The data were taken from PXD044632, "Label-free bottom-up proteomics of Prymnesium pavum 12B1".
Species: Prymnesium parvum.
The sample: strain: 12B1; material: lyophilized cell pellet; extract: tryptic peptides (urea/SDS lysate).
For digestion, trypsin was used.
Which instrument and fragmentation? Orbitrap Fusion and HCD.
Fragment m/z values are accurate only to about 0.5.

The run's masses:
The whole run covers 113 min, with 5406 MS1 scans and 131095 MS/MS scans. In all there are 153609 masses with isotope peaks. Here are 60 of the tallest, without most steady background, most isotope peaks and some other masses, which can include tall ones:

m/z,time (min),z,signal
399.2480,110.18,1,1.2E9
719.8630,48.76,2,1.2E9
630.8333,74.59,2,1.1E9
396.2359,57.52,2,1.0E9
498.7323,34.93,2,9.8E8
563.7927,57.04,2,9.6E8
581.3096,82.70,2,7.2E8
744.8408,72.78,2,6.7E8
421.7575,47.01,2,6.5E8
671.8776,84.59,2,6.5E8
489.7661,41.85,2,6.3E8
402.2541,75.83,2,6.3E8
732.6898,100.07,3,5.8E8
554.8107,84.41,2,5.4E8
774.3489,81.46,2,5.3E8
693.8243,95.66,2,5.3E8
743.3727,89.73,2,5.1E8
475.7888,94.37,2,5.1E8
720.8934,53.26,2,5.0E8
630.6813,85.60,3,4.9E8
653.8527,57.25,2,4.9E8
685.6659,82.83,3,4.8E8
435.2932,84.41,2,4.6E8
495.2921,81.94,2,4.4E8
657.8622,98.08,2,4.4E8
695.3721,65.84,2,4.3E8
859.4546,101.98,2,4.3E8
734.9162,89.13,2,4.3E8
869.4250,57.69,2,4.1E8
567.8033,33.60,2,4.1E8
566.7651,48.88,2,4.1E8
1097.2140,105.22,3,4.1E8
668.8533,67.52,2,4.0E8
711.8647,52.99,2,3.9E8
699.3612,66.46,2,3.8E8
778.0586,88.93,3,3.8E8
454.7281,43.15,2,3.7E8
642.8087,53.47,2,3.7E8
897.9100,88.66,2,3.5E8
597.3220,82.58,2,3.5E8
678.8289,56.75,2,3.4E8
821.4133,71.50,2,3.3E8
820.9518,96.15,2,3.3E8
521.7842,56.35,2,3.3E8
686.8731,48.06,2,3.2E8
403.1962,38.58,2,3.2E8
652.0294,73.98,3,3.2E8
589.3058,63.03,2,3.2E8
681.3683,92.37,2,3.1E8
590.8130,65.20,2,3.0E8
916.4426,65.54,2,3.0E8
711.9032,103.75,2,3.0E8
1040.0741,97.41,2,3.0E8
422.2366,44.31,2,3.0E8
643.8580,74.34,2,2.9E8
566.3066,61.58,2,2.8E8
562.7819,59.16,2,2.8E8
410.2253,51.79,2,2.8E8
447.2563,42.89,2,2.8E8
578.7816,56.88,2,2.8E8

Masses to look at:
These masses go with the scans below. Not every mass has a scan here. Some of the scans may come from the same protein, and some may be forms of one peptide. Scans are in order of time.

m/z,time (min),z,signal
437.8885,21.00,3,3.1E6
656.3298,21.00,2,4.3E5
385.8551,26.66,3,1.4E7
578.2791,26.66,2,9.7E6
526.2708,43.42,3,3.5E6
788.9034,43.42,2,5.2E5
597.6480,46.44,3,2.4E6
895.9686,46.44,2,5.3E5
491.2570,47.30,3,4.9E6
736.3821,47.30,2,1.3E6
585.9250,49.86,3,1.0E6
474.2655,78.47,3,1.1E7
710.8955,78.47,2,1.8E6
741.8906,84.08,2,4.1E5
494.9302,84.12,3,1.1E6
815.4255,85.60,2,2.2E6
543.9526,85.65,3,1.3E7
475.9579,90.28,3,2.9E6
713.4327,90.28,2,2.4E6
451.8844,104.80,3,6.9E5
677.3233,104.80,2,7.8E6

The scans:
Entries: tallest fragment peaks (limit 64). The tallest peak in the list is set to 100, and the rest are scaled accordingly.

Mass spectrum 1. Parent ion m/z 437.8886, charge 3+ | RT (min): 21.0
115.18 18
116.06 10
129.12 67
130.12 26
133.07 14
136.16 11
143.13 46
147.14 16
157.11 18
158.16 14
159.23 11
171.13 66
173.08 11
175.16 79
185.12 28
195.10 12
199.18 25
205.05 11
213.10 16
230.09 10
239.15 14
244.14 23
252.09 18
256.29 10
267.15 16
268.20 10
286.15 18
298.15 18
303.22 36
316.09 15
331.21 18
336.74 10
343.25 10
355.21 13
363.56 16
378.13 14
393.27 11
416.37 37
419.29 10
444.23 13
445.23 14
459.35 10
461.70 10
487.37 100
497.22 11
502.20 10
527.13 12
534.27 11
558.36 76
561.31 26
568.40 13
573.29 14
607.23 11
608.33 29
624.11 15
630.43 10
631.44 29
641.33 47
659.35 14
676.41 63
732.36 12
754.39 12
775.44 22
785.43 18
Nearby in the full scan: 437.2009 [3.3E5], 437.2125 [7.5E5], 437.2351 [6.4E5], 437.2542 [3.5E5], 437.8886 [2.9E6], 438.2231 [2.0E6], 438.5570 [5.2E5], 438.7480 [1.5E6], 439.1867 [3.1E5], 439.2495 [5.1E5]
Peptide candidates:
  DNC(+57.02)HNIAAIKR (99%)
Source protein: Uncharacterized protein (AB1Y20_001335, A0AB34K7X1)
Annotation: 157.11 [y(1)-H2O] | 175.16 [y(1)] | 213.10 [b(2)-NH3] | 230.09 [b(2)] | 303.22 [y(2)] | 393.27 [y(7)(2+)] | 416.37 [y(3)] | 487.37 [y(4)] | 527.13 [b(4)] | 558.36 [y(5)] | 641.33 [b(5)] | 754.39 [b(6)] | 785.43 [y(7)]

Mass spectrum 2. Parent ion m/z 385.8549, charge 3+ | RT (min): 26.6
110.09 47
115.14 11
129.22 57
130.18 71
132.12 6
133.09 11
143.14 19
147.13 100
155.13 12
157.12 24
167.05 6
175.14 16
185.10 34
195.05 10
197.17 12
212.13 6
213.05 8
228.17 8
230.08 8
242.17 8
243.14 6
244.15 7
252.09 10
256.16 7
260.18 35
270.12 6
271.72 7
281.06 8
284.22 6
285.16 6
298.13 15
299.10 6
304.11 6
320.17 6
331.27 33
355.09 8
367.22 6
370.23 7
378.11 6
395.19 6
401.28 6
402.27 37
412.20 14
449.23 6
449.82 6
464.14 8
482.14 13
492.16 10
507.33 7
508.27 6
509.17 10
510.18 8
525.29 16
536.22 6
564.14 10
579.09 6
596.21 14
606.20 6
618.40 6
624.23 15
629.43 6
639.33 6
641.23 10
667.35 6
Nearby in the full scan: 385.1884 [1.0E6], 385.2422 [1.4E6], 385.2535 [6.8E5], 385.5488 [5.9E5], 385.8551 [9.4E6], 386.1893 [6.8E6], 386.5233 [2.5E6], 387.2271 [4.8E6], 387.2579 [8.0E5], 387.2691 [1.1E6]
Against scan 1, the neutral mass is about 156.10 Da lighter. Recurring here: scan 1's b(2) and b(5). Shifted by that mass: scan 1's y(2) to 147.13 (y(1) here), y(3) to 260.18 (y(2) here), y(4) to 331.27 (y(3) here), y(5) to 402.27 (y(4) here), y(7) to 629.43 (y(6) here).
Peptide candidates:
  DNC(+57.02)HNIAAIK (99%)
Source protein: Uncharacterized protein (AB1Y20_001335, A0AB34K7X1)
Annotation: 110.09 [H immonium] | 129.22 [y(1)-H2O] | 147.13 [y(1)] | 212.13 [b(2)-H2O] | 213.05 [b(2)-NH3] | 230.08 [b(2)] | 242.17 [y(2)-H2O] | 260.18 [y(2)] | 331.27 [y(3)] | 402.27 [y(4)] | 509.17 [b(4)-H2O] | 624.23 [b(5)-NH3] | 629.43 [y(6)] | 641.23 [b(5)]

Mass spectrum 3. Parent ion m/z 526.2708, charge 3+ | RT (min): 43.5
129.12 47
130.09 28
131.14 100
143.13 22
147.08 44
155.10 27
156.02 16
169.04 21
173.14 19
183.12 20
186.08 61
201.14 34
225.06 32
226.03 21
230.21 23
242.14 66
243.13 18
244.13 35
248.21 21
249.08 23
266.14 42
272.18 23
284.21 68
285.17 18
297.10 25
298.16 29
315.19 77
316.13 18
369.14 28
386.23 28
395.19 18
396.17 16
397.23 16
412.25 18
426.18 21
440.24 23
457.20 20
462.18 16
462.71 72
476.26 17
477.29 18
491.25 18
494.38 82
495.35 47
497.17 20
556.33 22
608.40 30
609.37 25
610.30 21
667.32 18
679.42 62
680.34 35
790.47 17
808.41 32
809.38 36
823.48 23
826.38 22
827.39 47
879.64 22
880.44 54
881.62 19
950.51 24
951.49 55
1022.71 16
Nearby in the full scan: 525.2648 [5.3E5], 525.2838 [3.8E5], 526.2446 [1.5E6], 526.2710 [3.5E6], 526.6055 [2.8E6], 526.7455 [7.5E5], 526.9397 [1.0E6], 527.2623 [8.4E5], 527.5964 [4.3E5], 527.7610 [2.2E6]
Peptide candidates:
  LQANEAAAEANPIHK (99%)
Source protein: GrpE protein homolog (AB1Y20_021908, A0AB34JGC2)
Annotation: 129.12 [y(1)-H2O] | 147.08 [y(1)] | 242.14 [b(2)] | 266.14 [y(2)-H2O] | 284.21 [y(2)] | 440.24 [y(8)(2+)] | 477.29 [y(4)-NH3] | 494.38 [y(4)] | 556.33 [b(5)] | 608.40 [y(5)] | 679.42 [y(6)] | 680.34 [y(6)+i] | 790.47 [y(7)-H2O] | 808.41 [y(7)] | 879.64 [y(8)] | 950.51 [y(9)]

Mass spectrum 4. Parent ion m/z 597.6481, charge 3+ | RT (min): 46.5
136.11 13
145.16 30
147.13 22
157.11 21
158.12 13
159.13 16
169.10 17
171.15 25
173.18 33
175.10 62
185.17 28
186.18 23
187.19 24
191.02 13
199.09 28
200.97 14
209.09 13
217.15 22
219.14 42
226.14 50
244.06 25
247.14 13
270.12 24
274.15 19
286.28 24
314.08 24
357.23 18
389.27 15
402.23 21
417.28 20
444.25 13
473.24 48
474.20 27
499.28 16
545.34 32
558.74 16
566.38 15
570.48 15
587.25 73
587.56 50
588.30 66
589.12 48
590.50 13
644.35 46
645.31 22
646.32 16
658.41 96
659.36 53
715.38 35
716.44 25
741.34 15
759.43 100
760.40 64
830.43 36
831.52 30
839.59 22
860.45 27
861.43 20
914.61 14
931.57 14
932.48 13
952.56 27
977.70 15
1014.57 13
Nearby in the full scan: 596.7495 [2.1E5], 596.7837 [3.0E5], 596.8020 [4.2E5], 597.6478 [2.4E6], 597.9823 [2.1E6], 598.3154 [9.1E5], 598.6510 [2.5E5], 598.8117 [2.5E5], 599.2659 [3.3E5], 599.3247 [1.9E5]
Peptide candidates:
  KPTAFVADTTTANAQVR (99%)
Source protein: magnesium chelatase (AB1Y20_016567, A0AB34ICV3)
Annotation: 157.11 [y(1)-H2O] | 175.10 [y(1)] | 209.09 [b(2)-NH3] | 226.14 [b(2)] | 274.15 [y(2)] | 402.23 [y(3)] | 473.24 [y(4)] | 545.34 [b(5)] | 587.25 [y(5)] | 644.35 [b(6)] | 645.31 [b(6)+i] | 658.41 [y(6)] | 659.36 [y(6)+i] | 715.38 [b(7)] | 741.34 [y(7)-H2O] | 759.43 [y(7)] | 760.40 [y(7)+i] | 830.43 [b(8)] | 860.45 [y(8)] | 931.57 [b(9)]

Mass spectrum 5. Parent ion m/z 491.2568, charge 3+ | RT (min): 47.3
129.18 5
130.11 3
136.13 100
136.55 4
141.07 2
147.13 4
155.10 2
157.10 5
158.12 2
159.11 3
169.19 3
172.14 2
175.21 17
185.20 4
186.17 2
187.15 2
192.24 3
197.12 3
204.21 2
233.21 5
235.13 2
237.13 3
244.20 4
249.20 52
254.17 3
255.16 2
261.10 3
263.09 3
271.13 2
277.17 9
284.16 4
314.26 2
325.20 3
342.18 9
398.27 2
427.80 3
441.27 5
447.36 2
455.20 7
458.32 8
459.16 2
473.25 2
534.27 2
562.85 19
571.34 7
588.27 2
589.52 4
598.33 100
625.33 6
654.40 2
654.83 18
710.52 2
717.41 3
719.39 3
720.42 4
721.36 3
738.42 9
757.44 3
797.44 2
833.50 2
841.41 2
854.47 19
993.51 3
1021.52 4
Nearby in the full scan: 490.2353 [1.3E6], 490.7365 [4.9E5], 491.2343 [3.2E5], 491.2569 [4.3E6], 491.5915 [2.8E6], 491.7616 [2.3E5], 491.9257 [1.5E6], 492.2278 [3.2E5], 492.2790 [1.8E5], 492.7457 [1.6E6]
Peptide candidates:
  YLAGGRPGELPGER (99%)
Source protein: Threonine dehydratase (AB1Y20_008456, A0AB34IQD1)
Annotation: 136.13 [Y immonium] | 157.10 [y(1)-H2O] | 175.21 [y(1)] | 249.20 [a(2)] | 277.17 [b(2)] | 427.80 [y(8)(2+)] | 441.27 [y(4)-NH3] | 458.32 [y(4)] | 459.16 [y(4)+i] | 562.85 [y(11)(2+)] | 571.34 [y(5)] | 598.33 [y(12)(2+)] | 654.83 [y(13)(2+)] | 757.44 [y(7)] | 854.47 [y(8)] | 993.51 [y(9)-NH3]

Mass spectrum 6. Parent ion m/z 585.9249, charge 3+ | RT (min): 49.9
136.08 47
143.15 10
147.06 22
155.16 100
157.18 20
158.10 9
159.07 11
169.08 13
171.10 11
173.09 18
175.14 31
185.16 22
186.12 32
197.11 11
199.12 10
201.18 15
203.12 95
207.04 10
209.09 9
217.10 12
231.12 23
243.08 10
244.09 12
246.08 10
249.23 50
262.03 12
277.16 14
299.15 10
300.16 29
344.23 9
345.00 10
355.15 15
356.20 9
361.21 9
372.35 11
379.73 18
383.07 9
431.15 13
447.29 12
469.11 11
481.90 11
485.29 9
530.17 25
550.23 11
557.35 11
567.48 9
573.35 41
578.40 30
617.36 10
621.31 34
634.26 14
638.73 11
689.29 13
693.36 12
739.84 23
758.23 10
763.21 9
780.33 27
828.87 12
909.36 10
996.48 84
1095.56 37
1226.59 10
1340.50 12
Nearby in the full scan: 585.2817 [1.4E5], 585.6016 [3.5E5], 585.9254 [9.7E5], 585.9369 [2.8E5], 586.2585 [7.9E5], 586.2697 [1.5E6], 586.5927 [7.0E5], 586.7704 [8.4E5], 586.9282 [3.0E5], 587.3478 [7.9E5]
Peptide candidates:
  VMGQNMVSESDMGKDK (99%)
Source protein: NAD-dependent epimerase/dehydratase domain-containing protein (AB1Y20_003681, A0AB34J5H8)
Annotation: 147.06 [y(1)] | 203.12 [a(2)] | 231.12 [b(2)] | 244.09 [y(2)-H2O] | 262.03 [y(2)] | 447.29 [y(4)] | 530.17 [b(5)] | 578.40 [y(5)] | 693.36 [y(6)] | 763.21 [y(14)(2+) or y(7)-NH3] | 780.33 [y(7)] | 828.87 [y(15)(2+)] | 909.36 [y(8)] | 996.48 [y(9)] | 1095.56 [y(10)] | 1226.59 [y(11)] | 1340.50 [y(12)]

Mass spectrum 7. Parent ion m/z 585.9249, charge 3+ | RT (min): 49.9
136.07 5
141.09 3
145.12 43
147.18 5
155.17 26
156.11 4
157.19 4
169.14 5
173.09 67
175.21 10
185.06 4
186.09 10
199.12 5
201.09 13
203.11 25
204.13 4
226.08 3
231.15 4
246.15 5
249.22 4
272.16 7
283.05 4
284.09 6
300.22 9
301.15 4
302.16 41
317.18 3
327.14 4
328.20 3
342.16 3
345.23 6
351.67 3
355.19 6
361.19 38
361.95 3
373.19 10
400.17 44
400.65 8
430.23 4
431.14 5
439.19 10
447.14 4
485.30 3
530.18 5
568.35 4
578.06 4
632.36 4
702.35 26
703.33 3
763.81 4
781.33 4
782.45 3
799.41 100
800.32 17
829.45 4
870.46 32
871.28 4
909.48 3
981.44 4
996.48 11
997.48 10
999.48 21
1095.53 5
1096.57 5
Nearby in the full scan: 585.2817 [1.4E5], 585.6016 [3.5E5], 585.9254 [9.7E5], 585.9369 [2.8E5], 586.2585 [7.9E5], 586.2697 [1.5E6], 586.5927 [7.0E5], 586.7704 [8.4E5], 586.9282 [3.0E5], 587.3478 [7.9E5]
The same precursor as scan 6 and at about the same time. The peaks in common include that scan's b(2), b(5), y(1), y(4), y(8), y(9) and y(10).
Peptide candidates:
  VMGQNMVSESDMGKDK (90%)
Source protein: NAD-dependent epimerase/dehydratase domain-containing protein (AB1Y20_003681, A0AB34J5H8)
Annotation: 147.18 [y(1)] | 203.11 [a(2)] | 231.15 [b(2)] | 373.19 [y(3)-NH3] | 430.23 [y(4)-NH3] | 447.14 [y(4)] | 530.18 [b(5)] | 909.48 [y(8)] | 996.48 [y(9)] | 1095.53 [y(10)]

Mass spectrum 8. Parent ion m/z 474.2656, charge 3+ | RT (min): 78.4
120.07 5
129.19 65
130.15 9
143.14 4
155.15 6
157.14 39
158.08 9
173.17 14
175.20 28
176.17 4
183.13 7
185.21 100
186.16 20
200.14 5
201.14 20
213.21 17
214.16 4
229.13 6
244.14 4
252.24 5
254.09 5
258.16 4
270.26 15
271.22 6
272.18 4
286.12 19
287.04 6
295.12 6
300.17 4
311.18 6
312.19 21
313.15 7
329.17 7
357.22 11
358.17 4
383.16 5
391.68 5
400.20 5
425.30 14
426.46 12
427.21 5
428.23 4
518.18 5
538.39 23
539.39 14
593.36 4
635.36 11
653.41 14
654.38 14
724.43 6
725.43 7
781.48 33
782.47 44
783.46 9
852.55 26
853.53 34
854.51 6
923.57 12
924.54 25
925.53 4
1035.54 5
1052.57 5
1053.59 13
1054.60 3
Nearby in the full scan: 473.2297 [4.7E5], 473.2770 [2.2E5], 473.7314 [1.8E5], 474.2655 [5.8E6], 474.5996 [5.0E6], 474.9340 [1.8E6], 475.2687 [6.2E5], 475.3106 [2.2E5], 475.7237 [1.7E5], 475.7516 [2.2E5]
Peptide candidates:
  VIGVEAAGADLLHR (99%)
Source protein: Threonine dehydratase (AB1Y20_008456, A0AB34IQD1)
Annotation: 157.14 [y(1)-H2O] | 175.20 [y(1)] | 185.21 [a(2)] | 213.21 [b(2)] | 252.24 [b(3)-H2O] | 270.26 [b(3)] | 312.19 [y(2)] | 425.30 [y(3)] | 538.39 [y(4)] | 635.36 [y(5)-H2O] | 653.41 [y(5)] | 724.43 [y(6)] | 781.48 [y(7)] | 852.55 [y(8)] | 923.57 [y(9)] | 1035.54 [y(10)-NH3] | 1052.57 [y(10)]

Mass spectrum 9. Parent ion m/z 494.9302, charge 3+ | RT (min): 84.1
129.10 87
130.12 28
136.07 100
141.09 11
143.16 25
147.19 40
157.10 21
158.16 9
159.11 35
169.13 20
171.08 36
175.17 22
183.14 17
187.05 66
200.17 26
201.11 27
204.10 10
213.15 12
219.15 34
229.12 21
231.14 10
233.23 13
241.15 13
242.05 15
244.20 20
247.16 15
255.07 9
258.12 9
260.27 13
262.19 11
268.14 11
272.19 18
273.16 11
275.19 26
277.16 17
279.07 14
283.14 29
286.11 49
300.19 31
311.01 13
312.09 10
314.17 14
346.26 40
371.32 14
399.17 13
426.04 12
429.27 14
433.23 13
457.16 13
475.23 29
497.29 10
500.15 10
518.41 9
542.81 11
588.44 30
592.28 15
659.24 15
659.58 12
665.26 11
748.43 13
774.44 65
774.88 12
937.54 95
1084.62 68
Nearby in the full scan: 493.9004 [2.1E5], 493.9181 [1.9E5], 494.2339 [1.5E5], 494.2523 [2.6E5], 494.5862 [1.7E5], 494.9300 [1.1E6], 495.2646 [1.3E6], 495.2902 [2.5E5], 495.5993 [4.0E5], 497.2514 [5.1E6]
Peptide candidates:
  IGEVFYDALEAKK (99%)
Source protein: Protein kinase domain-containing protein (AB1Y20_001754, A0AB34KEG3)
Annotation: 129.10 [y(1)-H2O] | 136.07 [Y immonium] | 143.16 [a(2)] | 147.19 [y(1)] | 171.08 [b(2)] | 272.19 [a(3)] | 275.19 [y(2)] | 300.19 [b(3)] | 346.26 [y(3)] | 399.17 [b(4)] | 475.23 [y(4)] | 542.81 [y(9)(2+)] | 588.44 [y(5)] | 592.28 [y(10)(2+)] | 774.44 [y(7)] | 937.54 [y(8)] | 1084.62 [y(9)]

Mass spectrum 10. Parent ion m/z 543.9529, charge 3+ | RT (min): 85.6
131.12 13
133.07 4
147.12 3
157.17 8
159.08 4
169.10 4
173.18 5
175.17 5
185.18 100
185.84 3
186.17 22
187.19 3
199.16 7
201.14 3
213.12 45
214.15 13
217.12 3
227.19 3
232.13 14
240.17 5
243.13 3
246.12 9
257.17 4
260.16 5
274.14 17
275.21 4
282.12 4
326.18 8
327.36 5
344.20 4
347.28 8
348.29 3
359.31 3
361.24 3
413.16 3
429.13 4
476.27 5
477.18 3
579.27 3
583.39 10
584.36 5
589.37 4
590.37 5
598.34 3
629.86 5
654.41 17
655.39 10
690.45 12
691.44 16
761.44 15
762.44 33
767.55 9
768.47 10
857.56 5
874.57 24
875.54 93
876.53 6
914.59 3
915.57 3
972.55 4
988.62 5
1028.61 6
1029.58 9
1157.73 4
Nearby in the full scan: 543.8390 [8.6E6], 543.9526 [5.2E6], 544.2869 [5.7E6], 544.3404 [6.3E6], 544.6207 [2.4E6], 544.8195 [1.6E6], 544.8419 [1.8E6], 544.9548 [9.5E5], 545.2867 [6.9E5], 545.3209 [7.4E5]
Peptide candidates:
  IC(+57.02)VTGAGGFIASHLAR (90%)
Source protein: NAD-dependent epimerase/dehydratase domain-containing protein (AB1Y20_003681, A0AB34J5H8)
Annotation: 157.17 [y(1)-H2O] | 175.17 [y(1)] | 246.12 [y(2) or a(2)] | 274.14 [b(2)] | 359.31 [y(3)] | 583.39 [y(5)] | 654.41 [y(6)] | 767.55 [y(7)] | 914.59 [y(8)] | 1028.61 [y(10)] | 1029.58 [b(11)-H2O]

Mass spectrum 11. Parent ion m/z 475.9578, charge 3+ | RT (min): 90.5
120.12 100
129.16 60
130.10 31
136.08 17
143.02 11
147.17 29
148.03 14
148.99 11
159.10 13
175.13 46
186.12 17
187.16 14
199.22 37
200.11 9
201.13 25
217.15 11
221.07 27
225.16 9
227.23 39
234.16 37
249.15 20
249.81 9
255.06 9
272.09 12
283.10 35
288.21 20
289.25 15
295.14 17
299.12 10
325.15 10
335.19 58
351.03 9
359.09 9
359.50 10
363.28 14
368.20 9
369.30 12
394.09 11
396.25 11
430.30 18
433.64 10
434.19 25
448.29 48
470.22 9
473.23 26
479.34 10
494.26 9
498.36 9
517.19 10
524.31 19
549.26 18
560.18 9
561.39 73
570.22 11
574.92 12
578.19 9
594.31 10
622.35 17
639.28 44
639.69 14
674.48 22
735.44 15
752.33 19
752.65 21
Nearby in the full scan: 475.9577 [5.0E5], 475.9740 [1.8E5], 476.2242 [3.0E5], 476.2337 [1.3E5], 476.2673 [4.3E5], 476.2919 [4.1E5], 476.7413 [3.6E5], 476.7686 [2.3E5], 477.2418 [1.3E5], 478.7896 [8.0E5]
Peptide candidates:
  DLKPANILLLTSK (99%)
Source protein: Protein kinase domain-containing protein (AB1Y20_001754, A0AB34KEG3)
Annotation: 129.16 [y(1)-H2O] | 147.17 [y(1)] | 201.13 [a(2)] | 217.15 [y(2)-NH3] | 234.16 [y(2)] | 335.19 [y(3)] | 430.30 [y(4)-H2O] | 448.29 [y(4)] | 470.22 [precursor-H2O(3+)] | 561.39 [y(5)] | 639.28 [b(6)] | 674.48 [y(6)]

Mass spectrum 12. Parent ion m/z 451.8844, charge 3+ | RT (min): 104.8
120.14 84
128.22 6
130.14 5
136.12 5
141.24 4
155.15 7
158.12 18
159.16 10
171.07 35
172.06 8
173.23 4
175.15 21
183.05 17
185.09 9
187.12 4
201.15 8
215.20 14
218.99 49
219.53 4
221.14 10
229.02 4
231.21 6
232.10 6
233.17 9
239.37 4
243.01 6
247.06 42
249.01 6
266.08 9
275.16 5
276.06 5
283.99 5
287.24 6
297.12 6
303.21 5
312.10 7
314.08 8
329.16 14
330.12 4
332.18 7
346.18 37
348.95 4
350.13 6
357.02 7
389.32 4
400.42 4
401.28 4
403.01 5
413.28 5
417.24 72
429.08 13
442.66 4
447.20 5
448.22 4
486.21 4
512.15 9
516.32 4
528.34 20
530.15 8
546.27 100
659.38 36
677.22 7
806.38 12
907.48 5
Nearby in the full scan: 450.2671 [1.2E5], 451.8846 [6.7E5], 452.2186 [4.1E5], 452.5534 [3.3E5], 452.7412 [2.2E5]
Peptide candidates:
  DMVTTFLEANGR (99%)
Source protein: magnesium chelatase (AB1Y20_016567, A0AB34ICV3)
Annotation: 120.14 [F immonium] | 158.12 [y(1)-NH3] | 175.15 [y(1)] | 215.20 [y(2)-NH3 or b(4)-H2O(2+)] | 218.99 [a(2)] | 232.10 [y(2)] | 247.06 [b(2)] | 329.16 [y(3)-NH3 or b(3)-NH3] | 346.18 [y(3) or b(3)] | 417.24 [y(4)] | 447.20 [b(4)] | 528.34 [y(5)-H2O] | 546.27 [y(5)] | 659.38 [y(6)] | 806.38 [y(7)] | 907.48 [y(8)]

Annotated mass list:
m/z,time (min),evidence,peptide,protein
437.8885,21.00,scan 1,DNC(+57.02)HNIAAIKR,Uncharacterized protein (A0AB34K7X1)
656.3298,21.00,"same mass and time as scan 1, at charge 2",DNC(+57.02)HNIAAIKR,Uncharacterized protein (A0AB34K7X1)
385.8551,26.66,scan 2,DNC(+57.02)HNIAAIK,Uncharacterized protein (A0AB34K7X1)
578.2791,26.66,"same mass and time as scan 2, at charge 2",DNC(+57.02)HNIAAIK,Uncharacterized protein (A0AB34K7X1)
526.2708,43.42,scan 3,LQANEAAAEANPIHK,GrpE protein homolog (A0AB34JGC2)
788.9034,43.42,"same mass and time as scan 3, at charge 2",LQANEAAAEANPIHK,GrpE protein homolog (A0AB34JGC2)
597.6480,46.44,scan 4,KPTAFVADTTTANAQVR,magnesium chelatase (A0AB34ICV3)
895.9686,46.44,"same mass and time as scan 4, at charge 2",KPTAFVADTTTANAQVR,magnesium chelatase (A0AB34ICV3)
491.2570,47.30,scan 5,YLAGGRPGELPGER,Threonine dehydratase (A0AB34IQD1)
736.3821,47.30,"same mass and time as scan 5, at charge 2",YLAGGRPGELPGER,Threonine dehydratase (A0AB34IQD1)
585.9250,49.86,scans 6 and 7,VMGQNMVSESDMGKDK,NAD-dependent epimerase/dehydratase domain-containing protein (A0AB34J5H8)
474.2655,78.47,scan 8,VIGVEAAGADLLHR,Threonine dehydratase (A0AB34IQD1)
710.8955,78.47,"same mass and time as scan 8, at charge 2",VIGVEAAGADLLHR,Threonine dehydratase (A0AB34IQD1)
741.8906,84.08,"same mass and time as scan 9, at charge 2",IGEVFYDALEAKK,Protein kinase domain-containing protein (A0AB34KEG3)
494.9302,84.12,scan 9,IGEVFYDALEAKK,Protein kinase domain-containing protein (A0AB34KEG3)
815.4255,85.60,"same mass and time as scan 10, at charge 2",IC(+57.02)VTGAGGFIASHLAR,NAD-dependent epimerase/dehydratase domain-containing protein (A0AB34J5H8)
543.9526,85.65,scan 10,IC(+57.02)VTGAGGFIASHLAR,NAD-dependent epimerase/dehydratase domain-containing protein (A0AB34J5H8)
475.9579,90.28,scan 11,DLKPANILLLTSK,Protein kinase domain-containing protein (A0AB34KEG3)
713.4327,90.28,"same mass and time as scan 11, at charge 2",DLKPANILLLTSK,Protein kinase domain-containing protein (A0AB34KEG3)
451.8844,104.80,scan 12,DMVTTFLEANGR,magnesium chelatase (A0AB34ICV3)
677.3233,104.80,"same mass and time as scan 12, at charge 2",DMVTTFLEANGR,magnesium chelatase (A0AB34ICV3)

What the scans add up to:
- Scans 1 and 2: 2 peptides of Uncharacterized protein (AB1Y20_001335, A0AB34K7X1). These scans cover residues 187-197 of its 237 residues.
- Scans 4 and 12: 2 peptides of magnesium chelatase (AB1Y20_016567, A0AB34ICV3). These scans cover residues 1264-1280 and 1363-1374 of its 1401 residues.
- Scans 5 and 8: 2 peptides of Threonine dehydratase (AB1Y20_008456, A0AB34IQD1). These scans cover residues 275-288 and 496-509 of its 589 residues.
- Scans 6, 7 and 10: 2 peptides of NAD-dependent epimerase/dehydratase domain-containing protein (AB1Y20_003681, A0AB34J5H8). These scans cover residues 20-35 and 348-363 of its 364 residues.
- Scans 9 and 11: 2 peptides of Protein kinase domain-containing protein (AB1Y20_001754, A0AB34KEG3). These scans cover residues 55-67 and 150-162 of its 449 residues.